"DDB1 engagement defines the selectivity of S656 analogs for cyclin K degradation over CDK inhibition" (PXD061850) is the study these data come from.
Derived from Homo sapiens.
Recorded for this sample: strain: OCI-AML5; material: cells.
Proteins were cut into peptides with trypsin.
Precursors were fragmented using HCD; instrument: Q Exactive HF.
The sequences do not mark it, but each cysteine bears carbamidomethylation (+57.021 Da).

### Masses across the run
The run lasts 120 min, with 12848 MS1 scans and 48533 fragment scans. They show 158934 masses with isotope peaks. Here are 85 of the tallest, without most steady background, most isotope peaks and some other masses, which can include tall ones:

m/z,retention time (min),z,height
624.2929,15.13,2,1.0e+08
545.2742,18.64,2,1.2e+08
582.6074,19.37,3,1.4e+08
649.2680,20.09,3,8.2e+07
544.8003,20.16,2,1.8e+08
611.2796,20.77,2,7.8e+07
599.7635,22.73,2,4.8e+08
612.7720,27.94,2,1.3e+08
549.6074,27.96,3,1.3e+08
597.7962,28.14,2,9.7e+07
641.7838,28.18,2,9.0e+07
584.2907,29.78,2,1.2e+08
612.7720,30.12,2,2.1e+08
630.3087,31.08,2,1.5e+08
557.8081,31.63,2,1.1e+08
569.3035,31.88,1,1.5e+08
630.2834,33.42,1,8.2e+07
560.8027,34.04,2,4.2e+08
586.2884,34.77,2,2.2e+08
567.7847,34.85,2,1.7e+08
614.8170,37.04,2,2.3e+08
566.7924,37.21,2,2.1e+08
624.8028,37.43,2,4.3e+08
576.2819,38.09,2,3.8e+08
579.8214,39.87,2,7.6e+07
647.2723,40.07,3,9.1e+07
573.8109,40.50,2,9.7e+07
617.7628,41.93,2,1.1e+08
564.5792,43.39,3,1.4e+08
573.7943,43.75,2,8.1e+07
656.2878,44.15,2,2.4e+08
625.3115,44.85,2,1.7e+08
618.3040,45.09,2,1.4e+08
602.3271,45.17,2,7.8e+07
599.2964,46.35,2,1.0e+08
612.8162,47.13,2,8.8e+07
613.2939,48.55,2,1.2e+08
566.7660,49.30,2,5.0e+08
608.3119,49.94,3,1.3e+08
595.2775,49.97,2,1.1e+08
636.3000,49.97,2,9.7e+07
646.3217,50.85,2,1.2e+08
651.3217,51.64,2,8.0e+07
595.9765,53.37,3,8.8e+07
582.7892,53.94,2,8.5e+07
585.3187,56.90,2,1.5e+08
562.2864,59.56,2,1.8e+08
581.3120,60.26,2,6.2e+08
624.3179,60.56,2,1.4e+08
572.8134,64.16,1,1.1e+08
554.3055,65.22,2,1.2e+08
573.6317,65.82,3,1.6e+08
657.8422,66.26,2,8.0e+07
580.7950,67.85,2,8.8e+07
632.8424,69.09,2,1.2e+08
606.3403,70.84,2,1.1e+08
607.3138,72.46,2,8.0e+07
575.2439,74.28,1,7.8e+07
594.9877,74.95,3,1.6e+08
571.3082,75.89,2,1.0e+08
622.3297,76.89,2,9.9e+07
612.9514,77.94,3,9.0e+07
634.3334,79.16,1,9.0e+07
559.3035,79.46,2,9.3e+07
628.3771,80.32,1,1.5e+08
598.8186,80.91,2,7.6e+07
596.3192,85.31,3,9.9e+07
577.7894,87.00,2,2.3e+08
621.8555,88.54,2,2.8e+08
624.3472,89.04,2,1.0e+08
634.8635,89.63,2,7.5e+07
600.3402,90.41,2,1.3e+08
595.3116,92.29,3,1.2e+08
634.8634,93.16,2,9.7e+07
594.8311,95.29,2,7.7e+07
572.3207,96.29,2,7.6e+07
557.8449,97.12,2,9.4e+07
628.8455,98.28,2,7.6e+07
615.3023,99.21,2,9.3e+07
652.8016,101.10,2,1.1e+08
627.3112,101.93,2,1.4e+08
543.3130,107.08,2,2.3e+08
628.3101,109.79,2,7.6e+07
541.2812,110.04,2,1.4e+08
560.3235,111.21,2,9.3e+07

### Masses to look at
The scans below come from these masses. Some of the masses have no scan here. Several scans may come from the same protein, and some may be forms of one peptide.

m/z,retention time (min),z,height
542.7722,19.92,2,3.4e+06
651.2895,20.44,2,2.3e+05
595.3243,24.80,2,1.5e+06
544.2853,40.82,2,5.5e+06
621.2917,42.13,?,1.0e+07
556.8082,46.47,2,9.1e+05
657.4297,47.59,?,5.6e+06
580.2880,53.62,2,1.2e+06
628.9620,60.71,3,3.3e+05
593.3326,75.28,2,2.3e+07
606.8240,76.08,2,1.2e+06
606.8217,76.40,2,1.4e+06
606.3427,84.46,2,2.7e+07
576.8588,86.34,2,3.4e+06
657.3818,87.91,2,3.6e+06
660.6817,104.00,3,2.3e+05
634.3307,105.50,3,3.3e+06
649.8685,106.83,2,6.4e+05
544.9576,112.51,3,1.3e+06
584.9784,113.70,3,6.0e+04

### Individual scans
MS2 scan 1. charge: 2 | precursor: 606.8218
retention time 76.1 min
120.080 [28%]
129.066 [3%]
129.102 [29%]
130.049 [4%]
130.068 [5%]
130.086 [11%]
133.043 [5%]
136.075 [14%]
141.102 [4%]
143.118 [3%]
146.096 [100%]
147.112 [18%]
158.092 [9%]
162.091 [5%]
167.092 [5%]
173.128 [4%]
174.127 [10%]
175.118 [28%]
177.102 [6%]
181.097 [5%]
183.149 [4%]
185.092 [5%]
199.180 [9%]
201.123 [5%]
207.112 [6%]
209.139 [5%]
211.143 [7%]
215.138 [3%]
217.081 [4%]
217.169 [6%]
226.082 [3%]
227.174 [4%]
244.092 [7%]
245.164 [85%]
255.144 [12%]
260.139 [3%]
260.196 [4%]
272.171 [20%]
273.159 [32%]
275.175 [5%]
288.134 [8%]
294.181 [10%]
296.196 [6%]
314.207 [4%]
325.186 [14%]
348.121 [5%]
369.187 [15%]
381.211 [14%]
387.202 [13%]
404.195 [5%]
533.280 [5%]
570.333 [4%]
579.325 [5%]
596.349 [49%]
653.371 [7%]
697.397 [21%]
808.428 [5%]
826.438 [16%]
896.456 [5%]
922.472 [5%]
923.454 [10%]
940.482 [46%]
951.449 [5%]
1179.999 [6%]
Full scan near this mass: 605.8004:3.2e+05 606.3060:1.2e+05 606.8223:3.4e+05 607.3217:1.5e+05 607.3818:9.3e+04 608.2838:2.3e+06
Putative peptide: [Delta:H(2)C(2)]-VFNETPINPR (confidence 80%); else none of these (confidence 20%)
Peak annotations:
- imm F, 120.08
- y1-NH3, 158.09
- y1, 175.12
- PI-CO internal, 183.15
- PI internal, 211.14
- NE-H2O internal, 226.08
- NE internal, 244.09
- a2, 245.16
- y2-NH3, 255.14
- y2, 272.17
- b2, 273.16
- PIN internal, 325.19
- b3-H2O, 369.19
- b3, 387.20
- y5-NH3, 579.33
- y5, 596.35
- y6, 697.40
- y7-H2O, 808.43
- y7, 826.44
- y8-H2O, 922.47
- b8-H2O, 923.45
- y8, 940.48

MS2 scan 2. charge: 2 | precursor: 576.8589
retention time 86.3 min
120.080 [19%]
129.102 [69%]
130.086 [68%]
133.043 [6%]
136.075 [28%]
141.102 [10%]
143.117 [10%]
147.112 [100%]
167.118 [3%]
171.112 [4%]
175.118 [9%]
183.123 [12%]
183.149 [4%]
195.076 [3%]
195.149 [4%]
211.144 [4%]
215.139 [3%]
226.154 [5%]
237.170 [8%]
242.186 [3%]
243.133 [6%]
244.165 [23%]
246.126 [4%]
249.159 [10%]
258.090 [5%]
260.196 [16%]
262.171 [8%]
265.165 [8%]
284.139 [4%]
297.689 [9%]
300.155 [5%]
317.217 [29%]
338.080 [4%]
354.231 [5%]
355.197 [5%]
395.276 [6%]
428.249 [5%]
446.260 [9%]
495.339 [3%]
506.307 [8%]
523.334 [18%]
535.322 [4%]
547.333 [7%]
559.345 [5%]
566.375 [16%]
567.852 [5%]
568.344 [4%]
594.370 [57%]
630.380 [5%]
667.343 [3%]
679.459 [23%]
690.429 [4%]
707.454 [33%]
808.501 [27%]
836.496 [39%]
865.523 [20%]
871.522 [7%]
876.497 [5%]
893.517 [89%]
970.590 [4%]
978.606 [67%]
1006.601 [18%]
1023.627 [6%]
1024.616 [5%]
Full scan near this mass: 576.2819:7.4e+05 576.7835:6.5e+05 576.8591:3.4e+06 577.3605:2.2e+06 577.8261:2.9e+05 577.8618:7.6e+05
Putative peptide: [Delta:H(2)C(2)]-RVLQALEGLK (confidence 90%)
Peak annotations:
- y1-H2O, 129.10
- y1-NH3, 130.09
- GL-CO internal, 143.12
- y1, 147.11
- GL internal, 171.11
- b1, 183.12
- LE-CO internal, 215.14
- y2-H2O, 242.19
- LE internal, 243.13
- y2, 260.20
- b2-NH3, 265.17
- b5++, 297.69
- LEG internal, 300.16
- y3, 317.22
- b6++, 354.23
- b3, 395.28
- y4-H2O, 428.25
- y4, 446.26
- a4, 495.34
- b4-NH3, 506.31
- b4, 523.33
- y5, 559.35
- a5, 566.38
- parent-H2O++, 567.85
- parent-NH3++, 568.34
- b5, 594.37
- y6, 630.38
- a6, 679.46
- b6-NH3, 690.43
- b6, 707.45
- a7, 808.50
- b7, 836.50
- a8, 865.52
- y8, 871.52
- b8-NH3, 876.50
- b8, 893.52
- y9, 970.59
- a9, 978.61
- b9, 1006.60

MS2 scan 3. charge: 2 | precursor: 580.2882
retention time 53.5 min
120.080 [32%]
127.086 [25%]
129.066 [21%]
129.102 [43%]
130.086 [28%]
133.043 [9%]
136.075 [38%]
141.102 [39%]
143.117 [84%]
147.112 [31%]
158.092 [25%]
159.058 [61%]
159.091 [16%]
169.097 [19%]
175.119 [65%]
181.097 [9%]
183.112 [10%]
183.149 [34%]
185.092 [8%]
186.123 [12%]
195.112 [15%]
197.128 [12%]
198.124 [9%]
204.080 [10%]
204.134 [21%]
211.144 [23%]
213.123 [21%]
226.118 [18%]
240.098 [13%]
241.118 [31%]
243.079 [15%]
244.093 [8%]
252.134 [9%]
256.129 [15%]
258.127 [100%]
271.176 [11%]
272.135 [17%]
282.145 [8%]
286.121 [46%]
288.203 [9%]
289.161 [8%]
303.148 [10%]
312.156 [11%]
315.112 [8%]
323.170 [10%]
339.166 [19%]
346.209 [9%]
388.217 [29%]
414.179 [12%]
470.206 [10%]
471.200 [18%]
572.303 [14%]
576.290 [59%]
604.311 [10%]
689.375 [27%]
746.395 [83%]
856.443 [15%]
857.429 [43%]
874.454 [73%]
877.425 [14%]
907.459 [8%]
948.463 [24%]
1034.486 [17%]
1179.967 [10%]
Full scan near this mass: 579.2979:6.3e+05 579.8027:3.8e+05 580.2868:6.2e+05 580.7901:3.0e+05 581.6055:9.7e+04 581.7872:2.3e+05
Putative peptide: [Delta:H(2)C(2)]-VCQGIGMVNR (confidence 90%)
Peak annotations:
- imm C(cam), 133.04
- y1-NH3, 158.09
- y1, 175.12
- a2, 258.13
- y2-NH3, 272.14
- b2, 286.12
- y2, 289.16
- b3, 414.18
- b4, 471.20
- y5, 576.29
- y6, 689.38
- y7, 746.40
- y8-NH3, 857.43
- y8, 874.45
- y9, 1034.49

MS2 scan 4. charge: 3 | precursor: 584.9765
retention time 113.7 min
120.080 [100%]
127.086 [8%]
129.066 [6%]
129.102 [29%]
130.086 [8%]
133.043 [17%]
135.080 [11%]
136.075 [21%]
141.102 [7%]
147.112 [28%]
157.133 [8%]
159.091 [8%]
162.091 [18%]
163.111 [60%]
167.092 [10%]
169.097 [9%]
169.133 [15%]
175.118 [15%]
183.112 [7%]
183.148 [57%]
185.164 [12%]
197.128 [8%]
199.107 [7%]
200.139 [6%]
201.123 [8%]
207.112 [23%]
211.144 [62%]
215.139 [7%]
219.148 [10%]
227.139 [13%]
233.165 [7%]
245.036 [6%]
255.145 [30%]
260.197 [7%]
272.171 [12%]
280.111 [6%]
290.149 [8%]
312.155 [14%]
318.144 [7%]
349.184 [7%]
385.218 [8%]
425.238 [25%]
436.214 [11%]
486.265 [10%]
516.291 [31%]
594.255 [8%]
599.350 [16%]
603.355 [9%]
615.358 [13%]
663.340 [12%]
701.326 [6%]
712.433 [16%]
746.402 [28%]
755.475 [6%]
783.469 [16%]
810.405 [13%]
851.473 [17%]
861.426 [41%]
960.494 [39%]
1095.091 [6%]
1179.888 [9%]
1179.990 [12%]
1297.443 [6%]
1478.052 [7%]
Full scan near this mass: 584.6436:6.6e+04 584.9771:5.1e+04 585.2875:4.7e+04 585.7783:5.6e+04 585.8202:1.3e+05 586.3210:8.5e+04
Putative peptide: RLDTLLACFNLSSSR (confidence 99%)
Peak annotations:
- imm F, 120.08
- b2-NH3++, 127.09
- imm C(cam), 133.04
- y1, 175.12
- y3, 349.18
- b3, 385.22
- y4, 436.21
- b4, 486.27
- b5, 599.35
- y6, 663.34
- b6, 712.43
- a7, 755.48
- b7, 783.47
- y7, 810.41

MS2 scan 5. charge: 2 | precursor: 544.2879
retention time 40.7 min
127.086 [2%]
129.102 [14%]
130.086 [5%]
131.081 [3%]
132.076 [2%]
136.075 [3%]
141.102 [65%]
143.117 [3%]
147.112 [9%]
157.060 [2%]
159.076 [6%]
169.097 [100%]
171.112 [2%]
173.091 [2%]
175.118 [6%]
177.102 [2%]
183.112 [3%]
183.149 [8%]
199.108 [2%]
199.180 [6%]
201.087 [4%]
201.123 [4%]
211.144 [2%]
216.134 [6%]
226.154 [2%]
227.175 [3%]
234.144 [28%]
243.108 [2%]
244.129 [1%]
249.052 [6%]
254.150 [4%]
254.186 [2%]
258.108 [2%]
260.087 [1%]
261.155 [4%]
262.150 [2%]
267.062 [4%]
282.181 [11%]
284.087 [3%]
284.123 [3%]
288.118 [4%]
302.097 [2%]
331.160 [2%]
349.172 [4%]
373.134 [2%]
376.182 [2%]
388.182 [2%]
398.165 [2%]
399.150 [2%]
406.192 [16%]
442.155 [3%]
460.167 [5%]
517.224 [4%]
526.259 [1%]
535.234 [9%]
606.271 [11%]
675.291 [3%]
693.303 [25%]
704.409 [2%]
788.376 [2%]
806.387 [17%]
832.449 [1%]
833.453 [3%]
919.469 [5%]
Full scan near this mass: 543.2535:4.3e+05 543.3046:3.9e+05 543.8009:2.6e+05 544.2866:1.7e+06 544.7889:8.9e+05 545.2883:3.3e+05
Putative peptide: [Delta:H(2)C(2)]-AAIISAEGDSK (confidence 85%); else none of these (confidence 15%)
Peak annotations:
- y1-H2O, 129.10
- y1-NH3, 130.09
- SA-CO internal, 131.08
- a2, 141.10
- y1, 147.11
- SA internal, 159.08
- b2, 169.10
- AE-CO internal, 173.09
- IS-H2O internal, 183.11
- II-CO internal, 199.18
- AE internal, 201.09
- IS internal, 201.12
- y2-H2O, 216.13
- II internal, 227.18
- y2, 234.14
- a3, 254.19
- AEG internal, 258.11
- GDS internal, 260.09
- b3, 282.18
- EGD-H2O internal, 284.09
- SAE internal, 288.12
- EGD internal, 302.10
- y3-H2O, 331.16
- y3, 349.17
- AEGD internal, 373.13
- y4-H2O, 388.18
- y4, 406.19
- y5-H2O, 517.22
- y5, 535.23
- y6, 606.27
- y7-H2O, 675.29
- y7, 693.30
- y8-H2O, 788.38
- y8, 806.39
- y9, 919.47

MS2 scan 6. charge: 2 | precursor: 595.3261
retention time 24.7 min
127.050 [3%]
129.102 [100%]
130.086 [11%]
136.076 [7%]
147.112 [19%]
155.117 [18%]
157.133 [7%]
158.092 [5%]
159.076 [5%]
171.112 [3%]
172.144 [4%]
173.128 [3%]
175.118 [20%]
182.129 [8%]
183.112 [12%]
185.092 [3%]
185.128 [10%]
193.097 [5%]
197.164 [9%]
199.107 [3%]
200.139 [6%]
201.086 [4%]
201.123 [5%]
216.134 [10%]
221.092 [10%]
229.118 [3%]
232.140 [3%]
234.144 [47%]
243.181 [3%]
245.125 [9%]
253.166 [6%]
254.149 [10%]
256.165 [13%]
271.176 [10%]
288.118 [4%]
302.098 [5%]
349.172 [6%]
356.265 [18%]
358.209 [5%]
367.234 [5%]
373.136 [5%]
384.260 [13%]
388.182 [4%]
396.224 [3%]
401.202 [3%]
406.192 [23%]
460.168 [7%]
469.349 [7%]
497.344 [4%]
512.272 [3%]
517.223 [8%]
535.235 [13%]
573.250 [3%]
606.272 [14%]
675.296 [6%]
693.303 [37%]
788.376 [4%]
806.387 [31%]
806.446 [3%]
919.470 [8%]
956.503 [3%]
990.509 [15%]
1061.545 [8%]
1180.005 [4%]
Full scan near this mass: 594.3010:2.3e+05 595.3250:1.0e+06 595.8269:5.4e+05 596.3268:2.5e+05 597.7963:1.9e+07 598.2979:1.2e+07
Relative to scan 5, this peptide measures about 102.08 Da heavier. Shared peaks include scan 5's y2, y3, y4, y5, y6, y7, y8 and y9. Shifted by that mass: that scan's b2 to 271.18 (b3 here), b3 to 384.26 (b4 here).
Putative peptide: KAAIISAEGDSK (confidence 99%)
Peak annotations:
- y1-H2O, 129.10
- y1-NH3, 130.09
- y1, 147.11
- AI-CO internal, 157.13
- SA internal, 159.08
- a2, 172.14
- IS-CO internal, 173.13
- b2-H2O, 182.13
- b2-NH3, 183.11
- AI internal, 185.13
- b2, 200.14
- AE internal, 201.09
- IS internal, 201.12
- y2-H2O, 216.13
- y2, 234.14
- a3, 243.18
- b3-H2O, 253.17
- b3-NH3, 254.15
- AAI internal, 256.17
- b3, 271.18
- SAE internal, 288.12
- EGD internal, 302.10
- y3, 349.17
- a4, 356.27
- b4-NH3, 367.23
- AEGD internal, 373.14
- b4, 384.26
- y4-H2O, 388.18
- ISAE internal, 401.20
- y4, 406.19
- a5, 469.35
- b5, 497.34
- y5-H2O, 517.22
- y5, 535.24
- y6, 606.27
- y7-H2O, 675.30
- y7, 693.30
- y8-H2O, 788.38
- y8, 806.39
- y9, 919.47
- b10, 956.50
- y10, 990.51
- y11, 1061.55

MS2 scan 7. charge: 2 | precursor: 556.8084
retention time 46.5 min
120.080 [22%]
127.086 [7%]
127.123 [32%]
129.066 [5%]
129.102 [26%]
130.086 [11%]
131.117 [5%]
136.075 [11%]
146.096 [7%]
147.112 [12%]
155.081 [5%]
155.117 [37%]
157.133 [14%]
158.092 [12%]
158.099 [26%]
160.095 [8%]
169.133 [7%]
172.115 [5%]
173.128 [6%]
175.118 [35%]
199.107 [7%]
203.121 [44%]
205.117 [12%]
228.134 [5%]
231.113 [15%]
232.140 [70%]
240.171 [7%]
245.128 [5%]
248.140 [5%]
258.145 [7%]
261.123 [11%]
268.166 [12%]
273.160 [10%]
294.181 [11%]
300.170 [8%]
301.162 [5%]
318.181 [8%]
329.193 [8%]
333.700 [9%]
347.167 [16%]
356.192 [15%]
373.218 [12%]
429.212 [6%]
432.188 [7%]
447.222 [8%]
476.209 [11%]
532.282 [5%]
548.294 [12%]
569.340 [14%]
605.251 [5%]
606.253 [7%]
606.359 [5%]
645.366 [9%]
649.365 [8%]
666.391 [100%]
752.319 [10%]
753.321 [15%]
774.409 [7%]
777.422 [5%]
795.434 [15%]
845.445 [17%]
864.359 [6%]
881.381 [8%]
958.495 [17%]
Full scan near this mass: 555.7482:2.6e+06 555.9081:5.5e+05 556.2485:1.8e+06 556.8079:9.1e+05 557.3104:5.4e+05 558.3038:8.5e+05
Putative peptide: [Delta:H(2)C(2)]-KYEPPVPTR (confidence 90%)
Peak annotations:
- a1, 127.12
- imm Y, 136.08
- b1, 155.12
- y1-NH3, 158.09
- y1, 175.12
- PT internal, 199.11
- y4-NH3++, 228.13
- PPV internal, 294.18
- b2-H2O, 300.17
- b2, 318.18
- y6++, 333.70
- y3-NH3, 356.19
- y3, 373.22
- b3-H2O, 429.21
- b3, 447.22
- parent-NH3++, 548.29
- y5, 569.34
- y6-NH3, 649.37
- y6, 666.39
- y7-H2O, 777.42
- y7, 795.43
- y8, 958.50

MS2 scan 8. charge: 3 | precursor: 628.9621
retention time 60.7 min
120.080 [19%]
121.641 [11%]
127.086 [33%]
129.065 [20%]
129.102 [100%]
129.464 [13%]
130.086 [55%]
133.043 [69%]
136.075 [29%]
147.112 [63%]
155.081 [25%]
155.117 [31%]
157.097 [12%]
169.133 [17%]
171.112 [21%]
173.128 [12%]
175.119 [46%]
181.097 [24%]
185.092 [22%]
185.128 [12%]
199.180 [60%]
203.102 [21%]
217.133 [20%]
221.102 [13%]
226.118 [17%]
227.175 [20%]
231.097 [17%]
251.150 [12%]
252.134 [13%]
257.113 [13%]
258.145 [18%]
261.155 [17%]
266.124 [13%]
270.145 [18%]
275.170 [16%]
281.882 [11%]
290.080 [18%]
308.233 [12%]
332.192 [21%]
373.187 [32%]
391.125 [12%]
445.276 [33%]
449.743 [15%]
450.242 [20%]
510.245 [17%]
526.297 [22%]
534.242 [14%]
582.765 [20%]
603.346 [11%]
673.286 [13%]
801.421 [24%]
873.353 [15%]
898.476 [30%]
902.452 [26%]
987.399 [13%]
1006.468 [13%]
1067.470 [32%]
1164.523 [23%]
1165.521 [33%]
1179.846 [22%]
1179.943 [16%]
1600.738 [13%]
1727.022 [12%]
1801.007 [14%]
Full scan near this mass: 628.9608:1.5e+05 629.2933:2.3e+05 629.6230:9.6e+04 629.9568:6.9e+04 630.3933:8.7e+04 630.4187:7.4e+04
Putative peptide: [Delta:H(2)C(2)]-KDEESGGGSNPFQHLEK (confidence 35%); else none of these (confidence 65%)
Peak annotations:
- imm F, 120.08
- y1-H2O, 129.10
- y1-NH3, 130.09
- y1, 147.11
- b1, 155.12
- b2-H2O, 252.13
- y2-H2O, 258.15
- b2, 270.15
- PFQ internal, 373.19
- y7++, 449.74
- PFQH internal, 510.25
- y4, 526.30
- y6, 801.42
- b9, 873.35
- y7, 898.48
- b10, 987.40

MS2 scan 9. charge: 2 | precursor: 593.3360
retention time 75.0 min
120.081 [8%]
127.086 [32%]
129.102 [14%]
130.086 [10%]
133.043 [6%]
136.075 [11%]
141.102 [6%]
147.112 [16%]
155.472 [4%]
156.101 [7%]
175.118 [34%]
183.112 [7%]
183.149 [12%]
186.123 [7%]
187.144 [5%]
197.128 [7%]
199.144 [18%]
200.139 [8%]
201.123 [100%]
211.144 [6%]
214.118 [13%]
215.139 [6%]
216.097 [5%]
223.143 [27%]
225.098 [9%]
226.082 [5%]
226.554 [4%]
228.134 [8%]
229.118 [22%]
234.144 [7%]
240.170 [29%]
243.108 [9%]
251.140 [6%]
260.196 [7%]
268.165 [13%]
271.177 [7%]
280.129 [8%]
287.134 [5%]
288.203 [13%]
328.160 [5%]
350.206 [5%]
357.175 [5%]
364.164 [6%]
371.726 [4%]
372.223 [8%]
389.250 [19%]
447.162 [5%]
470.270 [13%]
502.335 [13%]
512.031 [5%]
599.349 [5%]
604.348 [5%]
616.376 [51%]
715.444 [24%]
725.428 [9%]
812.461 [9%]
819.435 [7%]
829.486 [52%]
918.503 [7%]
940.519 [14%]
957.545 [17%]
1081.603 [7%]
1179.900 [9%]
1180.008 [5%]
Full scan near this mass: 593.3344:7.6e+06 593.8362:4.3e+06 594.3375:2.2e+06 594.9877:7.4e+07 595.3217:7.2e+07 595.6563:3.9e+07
Putative peptide: DLQNVNITLR (confidence 99%)
Peak annotations:
- y1, 175.12
- NV-CO internal, 186.12
- IT-CO internal, 187.14
- IT-H2O internal, 197.13
- NI-CO internal, 200.14
- a2, 201.12
- NV internal, 214.12
- IT internal, 215.14
- NI internal, 228.13
- b2, 229.12
- QN internal, 243.11
- y2-NH3, 271.18
- y2, 288.20
- NVN internal, 328.16
- b3, 357.18
- y3-NH3, 372.22
- y3, 389.25
- y8-H2O++, 470.27
- y4, 502.34
- y5-NH3, 599.35
- y5, 616.38
- y6, 715.44
- y7-NH3, 812.46
- y7, 829.49
- y8-NH3, 940.52
- y8, 957.55

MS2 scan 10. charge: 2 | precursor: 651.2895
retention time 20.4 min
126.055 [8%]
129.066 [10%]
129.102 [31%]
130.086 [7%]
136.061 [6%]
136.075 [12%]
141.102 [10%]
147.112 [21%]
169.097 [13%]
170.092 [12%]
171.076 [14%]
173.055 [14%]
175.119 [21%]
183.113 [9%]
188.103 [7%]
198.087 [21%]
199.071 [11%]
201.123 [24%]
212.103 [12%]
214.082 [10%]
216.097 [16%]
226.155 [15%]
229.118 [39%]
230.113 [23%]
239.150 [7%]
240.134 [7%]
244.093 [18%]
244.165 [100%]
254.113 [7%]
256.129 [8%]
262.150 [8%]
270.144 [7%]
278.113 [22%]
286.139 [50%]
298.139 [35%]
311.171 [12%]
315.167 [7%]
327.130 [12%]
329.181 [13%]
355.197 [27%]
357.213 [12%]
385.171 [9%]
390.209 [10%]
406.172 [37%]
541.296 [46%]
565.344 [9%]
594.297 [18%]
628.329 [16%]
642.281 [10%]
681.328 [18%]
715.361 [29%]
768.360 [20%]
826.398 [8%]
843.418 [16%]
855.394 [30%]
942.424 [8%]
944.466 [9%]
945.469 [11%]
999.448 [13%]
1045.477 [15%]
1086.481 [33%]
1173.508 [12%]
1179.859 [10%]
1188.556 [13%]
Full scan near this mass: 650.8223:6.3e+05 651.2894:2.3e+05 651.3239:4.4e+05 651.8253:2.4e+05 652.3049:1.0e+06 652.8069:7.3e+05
Putative peptide: QSSGSSSSGFGASR (confidence 99%)
Peak annotations:
- y1, 175.12
- a2, 188.10
- b2-H2O, 198.09
- b2-NH3, 199.07
- b2, 216.10
- y2, 262.15
- y4, 390.21
- y6, 594.30
- parent-H2O++, 642.28
- y7, 681.33
- y8, 768.36
- y9, 855.39
- y10, 942.42
- y11, 999.45
- y12, 1086.48
- y13, 1173.51
Probable second peptide in the scan: IDGATQSSPAEPK (2+), giving y1 147.11, b2 229.12, y2 244.17, b3 286.14, y5 541.30, y6 628.33, y7 715.36, y8 843.42, y9 944.47

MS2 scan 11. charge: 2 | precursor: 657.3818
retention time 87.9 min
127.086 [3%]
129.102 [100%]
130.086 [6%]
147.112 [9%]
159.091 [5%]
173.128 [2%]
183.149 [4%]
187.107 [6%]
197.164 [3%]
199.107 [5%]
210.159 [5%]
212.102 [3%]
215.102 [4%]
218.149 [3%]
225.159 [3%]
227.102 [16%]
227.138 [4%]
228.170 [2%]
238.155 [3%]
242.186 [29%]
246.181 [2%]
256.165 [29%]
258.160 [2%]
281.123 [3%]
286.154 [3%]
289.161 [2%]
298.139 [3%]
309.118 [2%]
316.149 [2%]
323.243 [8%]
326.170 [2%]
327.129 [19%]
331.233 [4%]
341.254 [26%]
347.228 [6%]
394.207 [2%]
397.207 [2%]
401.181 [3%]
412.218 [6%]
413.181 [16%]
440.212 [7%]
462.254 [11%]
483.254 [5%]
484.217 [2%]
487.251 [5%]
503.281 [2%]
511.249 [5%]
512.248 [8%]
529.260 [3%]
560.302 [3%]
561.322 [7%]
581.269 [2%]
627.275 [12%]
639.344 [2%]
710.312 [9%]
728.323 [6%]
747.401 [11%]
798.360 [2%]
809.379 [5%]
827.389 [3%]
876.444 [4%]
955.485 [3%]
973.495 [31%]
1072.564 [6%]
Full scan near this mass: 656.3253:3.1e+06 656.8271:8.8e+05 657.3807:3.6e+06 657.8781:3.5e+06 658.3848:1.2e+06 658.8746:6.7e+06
Putative peptide: LKVPEWVDTVK (confidence 90%)
Peak annotations:
- y1-H2O, 129.10
- y1-NH3, 130.09
- y1, 147.11
- imm W, 159.09
- b2-NH3, 225.16
- y2-H2O, 228.17
- b2, 242.19
- y2, 246.18
- VDT-H2O internal, 298.14
- VDT internal, 316.15
- b3-H2O, 323.24
- VPE internal, 326.17
- b3, 341.25
- y3, 347.23
- WVD internal, 401.18
- PEW internal, 413.18
- y4, 462.25
- y8++, 487.25
- VPEW internal, 512.25
- y5, 561.32
- PEWVD internal, 627.28
- PEWVDT internal, 728.32
- y6, 747.40
- y7, 876.44
- y8-H2O, 955.49
- y8, 973.50
- y9, 1072.56

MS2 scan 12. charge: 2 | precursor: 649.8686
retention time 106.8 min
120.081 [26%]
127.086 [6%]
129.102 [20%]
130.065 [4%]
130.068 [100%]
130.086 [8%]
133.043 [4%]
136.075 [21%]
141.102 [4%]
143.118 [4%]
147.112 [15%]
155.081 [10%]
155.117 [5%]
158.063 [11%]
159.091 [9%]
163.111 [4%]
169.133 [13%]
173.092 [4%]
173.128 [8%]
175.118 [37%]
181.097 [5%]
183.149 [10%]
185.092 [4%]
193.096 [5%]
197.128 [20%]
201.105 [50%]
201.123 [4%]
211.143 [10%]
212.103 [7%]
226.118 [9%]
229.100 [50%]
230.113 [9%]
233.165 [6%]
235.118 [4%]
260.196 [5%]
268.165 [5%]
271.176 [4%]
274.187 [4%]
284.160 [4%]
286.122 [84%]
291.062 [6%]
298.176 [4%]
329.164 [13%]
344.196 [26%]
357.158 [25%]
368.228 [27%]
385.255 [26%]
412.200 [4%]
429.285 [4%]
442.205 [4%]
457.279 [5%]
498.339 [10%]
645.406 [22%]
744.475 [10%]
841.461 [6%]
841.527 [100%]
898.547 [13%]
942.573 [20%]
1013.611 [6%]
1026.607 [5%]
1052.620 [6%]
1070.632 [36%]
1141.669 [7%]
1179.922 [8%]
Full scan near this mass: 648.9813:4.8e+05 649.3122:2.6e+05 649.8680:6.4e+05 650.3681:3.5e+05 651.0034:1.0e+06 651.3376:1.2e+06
Putative peptide: [Delta:H(2)C(2)]-MAGATPVFIPLR (confidence 85%); else none of these (confidence 15%)
Peak annotations:
- imm F, 120.08
- a1, 130.07
- AT-H2O internal, 155.08
- b1, 158.06
- PV-CO internal, 169.13
- AT internal, 173.09
- y1, 175.12
- IP-CO internal, 183.15
- PV internal, 197.13
- a2, 201.11
- IP internal, 211.14
- GAT-H2O internal, 212.10
- b2, 229.10
- GAT internal, 230.11
- y2-NH3, 271.18
- b3, 286.12
- TPV internal, 298.18
- a4, 329.16
- PVF internal, 344.20
- b4, 357.16
- y3-NH3, 368.23
- y3, 385.26
- PVFI internal, 457.28
- y4, 498.34
- y5, 645.41
- y6, 744.48
- y7, 841.53
- y8, 942.57
- y9, 1013.61
- y10-H2O, 1052.62
- y10, 1070.63
- y11, 1141.67

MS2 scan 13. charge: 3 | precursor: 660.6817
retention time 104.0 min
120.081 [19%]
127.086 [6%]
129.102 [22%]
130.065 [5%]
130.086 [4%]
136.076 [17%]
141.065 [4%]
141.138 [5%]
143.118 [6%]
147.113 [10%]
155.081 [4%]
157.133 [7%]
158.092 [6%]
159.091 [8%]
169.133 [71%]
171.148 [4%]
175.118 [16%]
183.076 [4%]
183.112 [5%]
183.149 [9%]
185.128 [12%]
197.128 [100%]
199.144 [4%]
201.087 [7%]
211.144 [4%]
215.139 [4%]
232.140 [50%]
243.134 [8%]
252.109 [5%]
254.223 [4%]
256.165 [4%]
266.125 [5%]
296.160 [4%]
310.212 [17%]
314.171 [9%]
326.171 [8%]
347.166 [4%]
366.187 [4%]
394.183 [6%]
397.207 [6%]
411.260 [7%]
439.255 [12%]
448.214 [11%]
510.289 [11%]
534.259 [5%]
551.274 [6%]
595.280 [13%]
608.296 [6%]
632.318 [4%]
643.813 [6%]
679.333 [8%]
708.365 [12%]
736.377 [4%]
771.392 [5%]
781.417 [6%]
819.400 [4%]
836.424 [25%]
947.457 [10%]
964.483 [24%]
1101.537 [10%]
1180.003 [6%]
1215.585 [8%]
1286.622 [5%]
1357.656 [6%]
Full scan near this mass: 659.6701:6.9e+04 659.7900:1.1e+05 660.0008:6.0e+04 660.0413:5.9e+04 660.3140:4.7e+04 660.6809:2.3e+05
Putative peptide: [Delta:H(2)C(2)]-LGLEALAANHQQLFTDGR (confidence 85%); else none of these (confidence 15%)
Peak annotations:
- imm F, 120.08
- AL-CO internal, 157.13
- y1-NH3, 158.09
- a2, 169.13
- y1, 175.12
- EA-H2O internal, 183.08
- AL internal, 185.13
- b2, 197.13
- EA internal, 201.09
- LE-CO internal, 215.14
- y2, 232.14
- LE internal, 243.13
- NH internal, 252.11
- ALA internal, 256.17
- HQ internal, 266.13
- LEA-H2O internal, 296.16
- b3, 310.21
- LEA internal, 314.17
- y3, 347.17
- HQQ internal, 394.18
- a4, 411.26
- b4, 439.26
- y4, 448.21
- b5, 510.29
- y9++, 551.27
- y5, 595.28
- y10++, 608.30
- y11++, 643.81
- y12++, 679.33
- y6, 708.37
- y14++, 771.39
- y7-NH3, 819.40
- y7, 836.42
- y8-NH3, 947.46
- y8, 964.48
- y9, 1101.54
- y10, 1215.59
- y11, 1286.62
- y12, 1357.66

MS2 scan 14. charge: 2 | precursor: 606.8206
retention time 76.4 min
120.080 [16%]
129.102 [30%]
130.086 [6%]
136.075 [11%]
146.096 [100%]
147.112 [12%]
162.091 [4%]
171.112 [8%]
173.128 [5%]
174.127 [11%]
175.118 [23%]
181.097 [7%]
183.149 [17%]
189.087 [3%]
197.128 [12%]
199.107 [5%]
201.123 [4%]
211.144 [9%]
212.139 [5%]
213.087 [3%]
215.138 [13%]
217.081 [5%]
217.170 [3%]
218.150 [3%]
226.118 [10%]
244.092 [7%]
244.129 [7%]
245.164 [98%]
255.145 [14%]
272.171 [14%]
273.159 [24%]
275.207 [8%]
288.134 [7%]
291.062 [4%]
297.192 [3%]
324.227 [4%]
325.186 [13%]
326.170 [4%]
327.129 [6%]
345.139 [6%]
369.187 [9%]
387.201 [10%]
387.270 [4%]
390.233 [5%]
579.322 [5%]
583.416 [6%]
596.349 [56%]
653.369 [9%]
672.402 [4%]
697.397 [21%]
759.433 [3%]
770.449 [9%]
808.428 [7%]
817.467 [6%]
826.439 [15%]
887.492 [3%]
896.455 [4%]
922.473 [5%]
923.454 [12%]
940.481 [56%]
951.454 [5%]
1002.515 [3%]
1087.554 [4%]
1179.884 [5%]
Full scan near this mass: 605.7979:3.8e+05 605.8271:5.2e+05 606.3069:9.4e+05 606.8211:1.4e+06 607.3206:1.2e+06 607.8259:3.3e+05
Putative peptide: [Delta:H(2)C(2)]-VFNETPINPR (confidence 75%); else none of these (confidence 25%)
Peak annotations:
- imm F, 120.08
- TP-CO internal, 171.11
- y1, 175.12
- TP-H2O internal, 181.10
- PI-CO internal, 183.15
- TP internal, 199.11
- PI internal, 211.14
- NE internal, 244.09
- a2, 245.16
- b2-H2O, 255.15
- y2, 272.17
- b2, 273.16
- PIN internal, 325.19
- NET-H2O internal, 327.13
- NET internal, 345.14
- b3-H2O, 369.19
- b3, 387.20
- y5-NH3, 579.32
- y5, 596.35
- y6, 697.40
- y7-H2O, 808.43
- y7, 826.44
- y8-H2O, 922.47
- b8-H2O, 923.45
- y8, 940.48
- y9, 1087.55

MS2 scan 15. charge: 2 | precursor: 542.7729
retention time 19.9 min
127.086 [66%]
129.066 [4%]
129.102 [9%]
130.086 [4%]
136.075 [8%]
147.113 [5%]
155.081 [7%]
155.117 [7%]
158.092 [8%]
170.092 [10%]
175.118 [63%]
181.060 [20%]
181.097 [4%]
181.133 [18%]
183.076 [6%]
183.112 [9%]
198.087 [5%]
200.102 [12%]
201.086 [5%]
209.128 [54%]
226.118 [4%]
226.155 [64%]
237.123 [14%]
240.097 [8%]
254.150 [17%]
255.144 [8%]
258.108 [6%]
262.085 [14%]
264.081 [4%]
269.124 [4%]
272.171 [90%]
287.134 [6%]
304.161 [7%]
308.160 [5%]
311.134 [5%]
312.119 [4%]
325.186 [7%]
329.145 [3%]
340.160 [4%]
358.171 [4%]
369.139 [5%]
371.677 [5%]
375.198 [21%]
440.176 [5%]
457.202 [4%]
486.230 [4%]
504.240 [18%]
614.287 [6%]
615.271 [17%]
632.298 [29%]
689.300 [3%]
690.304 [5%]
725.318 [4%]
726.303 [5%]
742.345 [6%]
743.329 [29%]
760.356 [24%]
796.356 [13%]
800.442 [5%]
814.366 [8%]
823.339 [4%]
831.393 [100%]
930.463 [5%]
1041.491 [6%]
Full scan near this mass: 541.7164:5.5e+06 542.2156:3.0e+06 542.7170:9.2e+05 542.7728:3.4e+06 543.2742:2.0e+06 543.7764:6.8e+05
Putative peptide: [Delta:H(2)C(2)]-QVAQQEAER (confidence 90%)
Peak annotations:
- a1, 127.09
- b1, 155.08
- y1-NH3, 158.09
- y1, 175.12
- EA-H2O internal, 183.08
- AQ internal, 200.10
- EA internal, 201.09
- a2, 226.16
- b2-NH3, 237.12
- QE-H2O internal, 240.10
- b2, 254.15
- QE internal, 258.11
- y2-NH3, 287.13
- y2, 304.16
- b3-NH3, 308.16
- QEA-H2O internal, 311.13
- b3, 325.19
- QEA internal, 329.15
- y3-NH3, 358.17
- y6-H2O++, 371.68
- y3, 375.20
- AQQE internal, 457.20
- y4-H2O, 486.23
- y4, 504.24
- y5-H2O, 614.29
- y5-NH3, 615.27
- y5, 632.30
- y6-H2O, 742.35
- y6-NH3, 743.33
- y6, 760.36
- y7-NH3, 814.37
- y7, 831.39
- y8, 930.46

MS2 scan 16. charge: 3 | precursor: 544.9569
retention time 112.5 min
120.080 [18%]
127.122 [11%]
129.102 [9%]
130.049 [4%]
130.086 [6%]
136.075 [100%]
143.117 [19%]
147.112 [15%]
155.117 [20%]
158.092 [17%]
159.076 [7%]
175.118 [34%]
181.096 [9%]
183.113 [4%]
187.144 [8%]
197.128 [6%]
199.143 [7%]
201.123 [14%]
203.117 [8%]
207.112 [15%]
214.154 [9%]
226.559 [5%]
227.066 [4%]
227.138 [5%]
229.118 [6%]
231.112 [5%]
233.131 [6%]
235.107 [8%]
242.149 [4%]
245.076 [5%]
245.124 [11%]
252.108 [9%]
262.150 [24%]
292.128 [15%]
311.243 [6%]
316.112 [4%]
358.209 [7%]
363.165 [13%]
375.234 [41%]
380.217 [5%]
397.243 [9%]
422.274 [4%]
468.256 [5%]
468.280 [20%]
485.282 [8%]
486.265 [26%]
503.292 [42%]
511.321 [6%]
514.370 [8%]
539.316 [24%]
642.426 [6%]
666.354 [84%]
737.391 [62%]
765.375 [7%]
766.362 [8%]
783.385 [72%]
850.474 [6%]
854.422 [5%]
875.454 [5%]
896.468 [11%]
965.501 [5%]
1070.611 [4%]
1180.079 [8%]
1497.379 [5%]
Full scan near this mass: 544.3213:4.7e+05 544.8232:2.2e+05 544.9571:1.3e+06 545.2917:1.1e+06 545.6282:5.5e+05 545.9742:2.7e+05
Putative peptide: [Delta:H(2)C(2)]-KLEAAEDIAYQLSR (confidence 90%)
Peak annotations:
- a1, 127.12
- imm Y, 136.08
- b1, 155.12
- y1-NH3, 158.09
- y1, 175.12
- LS-H2O internal, 183.11
- LS internal, 201.12
- AY-CO internal, 207.11
- QL-CO internal, 214.15
- ED-H2O internal, 227.07
- DI internal, 229.12
- AY internal, 235.11
- QL internal, 242.15
- ED internal, 245.08
- y2-NH3, 245.12
- y2, 262.15
- YQ internal, 292.13
- AED internal, 316.11
- y3-NH3, 358.21
- AYQ internal, 363.17
- y3, 375.23
- b3-NH3, 380.22
- b3, 397.24
- b4, 468.28
- y4-H2O, 485.28
- y4-NH3, 486.27
- y4, 503.29
- a5, 511.32
- b5, 539.32
- y5, 666.35
- y6, 737.39
- b7-H2O, 765.38
- b7-NH3, 766.36
- b7, 783.39
- y7, 850.47
- b8, 896.47
- y8, 965.50

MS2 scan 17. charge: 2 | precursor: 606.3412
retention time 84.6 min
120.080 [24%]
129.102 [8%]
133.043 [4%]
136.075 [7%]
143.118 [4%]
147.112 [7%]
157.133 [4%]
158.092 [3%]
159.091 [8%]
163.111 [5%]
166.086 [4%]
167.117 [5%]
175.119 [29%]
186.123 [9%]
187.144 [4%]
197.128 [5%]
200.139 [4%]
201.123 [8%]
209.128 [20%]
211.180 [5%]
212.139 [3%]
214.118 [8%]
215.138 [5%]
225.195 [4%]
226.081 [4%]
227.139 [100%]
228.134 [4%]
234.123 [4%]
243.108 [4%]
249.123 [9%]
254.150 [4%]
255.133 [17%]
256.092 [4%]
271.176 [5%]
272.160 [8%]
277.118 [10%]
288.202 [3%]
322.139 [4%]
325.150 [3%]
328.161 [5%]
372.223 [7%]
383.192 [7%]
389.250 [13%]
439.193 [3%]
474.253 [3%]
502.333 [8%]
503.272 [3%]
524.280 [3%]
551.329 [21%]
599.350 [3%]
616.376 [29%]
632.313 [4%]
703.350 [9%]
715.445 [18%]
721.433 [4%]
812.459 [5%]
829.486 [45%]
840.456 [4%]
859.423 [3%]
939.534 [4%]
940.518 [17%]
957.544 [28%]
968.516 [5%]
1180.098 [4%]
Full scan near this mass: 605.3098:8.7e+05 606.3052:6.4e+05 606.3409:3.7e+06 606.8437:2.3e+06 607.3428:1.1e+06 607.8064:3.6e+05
Relative to scan 9, the neutral mass is about 26.01 Da heavier. Recurring here: that scan's y1, y2, y3, y4, y5, y6, y7 and y8. Shifted by that mass: scan 9's b2 to 255.13, b3 to 383.19.
Putative peptide: [Delta:H(2)C(2)]-DLQNVNITLR (confidence 85%); else none of these (confidence 15%)
Peak annotations:
- y1-NH3, 158.09
- y1, 175.12
- NV-CO internal, 186.12
- IT-CO internal, 187.14
- IT-H2O internal, 197.13
- NI-CO internal, 200.14
- NV internal, 214.12
- IT internal, 215.14
- a2, 227.14
- NI internal, 228.13
- QN internal, 243.11
- b2, 255.13
- y2-NH3, 271.18
- y2, 288.20
- NVN internal, 328.16
- y3-NH3, 372.22
- b3, 383.19
- y3, 389.25
- y4, 502.33
- y5-NH3, 599.35
- y5, 616.38
- y6, 715.45
- y7-NH3, 812.46
- y7, 829.49
- y8-H2O, 939.53
- y8-NH3, 940.52
- y8, 957.54

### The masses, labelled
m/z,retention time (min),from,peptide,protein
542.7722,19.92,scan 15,[Delta:H(2)C(2)]-QVAQQEAER,PHB1
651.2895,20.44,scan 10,QSSGSSSSGFGASR,DDX3Y
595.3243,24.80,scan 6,KAAIISAEGDSK,PHB1
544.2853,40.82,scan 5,[Delta:H(2)C(2)]-AAIISAEGDSK,PHB1
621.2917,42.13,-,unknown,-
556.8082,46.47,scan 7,[Delta:H(2)C(2)]-KYEPPVPTR,PSMC1
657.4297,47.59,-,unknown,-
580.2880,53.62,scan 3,[Delta:H(2)C(2)]-VCQGIGMVNR,PPIL1
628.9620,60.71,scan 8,[Delta:H(2)C(2)]-KDEESGGGSNPFQHLEK (only a guess),"COPG1, if the peptide is right"
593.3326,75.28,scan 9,DLQNVNITLR,PHB1
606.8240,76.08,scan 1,[Delta:H(2)C(2)]-VFNETPINPR (uncertain),"COPG1, if the peptide is right"
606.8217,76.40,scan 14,[Delta:H(2)C(2)]-VFNETPINPR (uncertain),"COPG1, if the peptide is right"
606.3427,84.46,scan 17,[Delta:H(2)C(2)]-DLQNVNITLR,PHB1
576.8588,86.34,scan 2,[Delta:H(2)C(2)]-RVLQALEGLK,RPS19
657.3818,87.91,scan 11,LKVPEWVDTVK,RPS19
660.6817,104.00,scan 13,[Delta:H(2)C(2)]-LGLEALAANHQQLFTDGR,YARS2
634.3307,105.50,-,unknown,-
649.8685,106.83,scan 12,[Delta:H(2)C(2)]-MAGATPVFIPLR,KYAT3
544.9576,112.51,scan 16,[Delta:H(2)C(2)]-KLEAAEDIAYQLSR,PHB1
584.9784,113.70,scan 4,RLDTLLACFNLSSSR,FAM120B

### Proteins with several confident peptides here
- Scans 2 and 11: 2 peptides of Small ribosomal subunit protein eS19 (RPS19, P39019). These scans cover residues 28-38 and 102-111 of its 145 residues.
- Scans 5, 6, 9, 15, 16 and 17: 5 peptides of Prohibitin 1 (PHB1, P35232). These scans cover residues 84-93, 187-195, 208-219 and 240-253 of its 272 residues.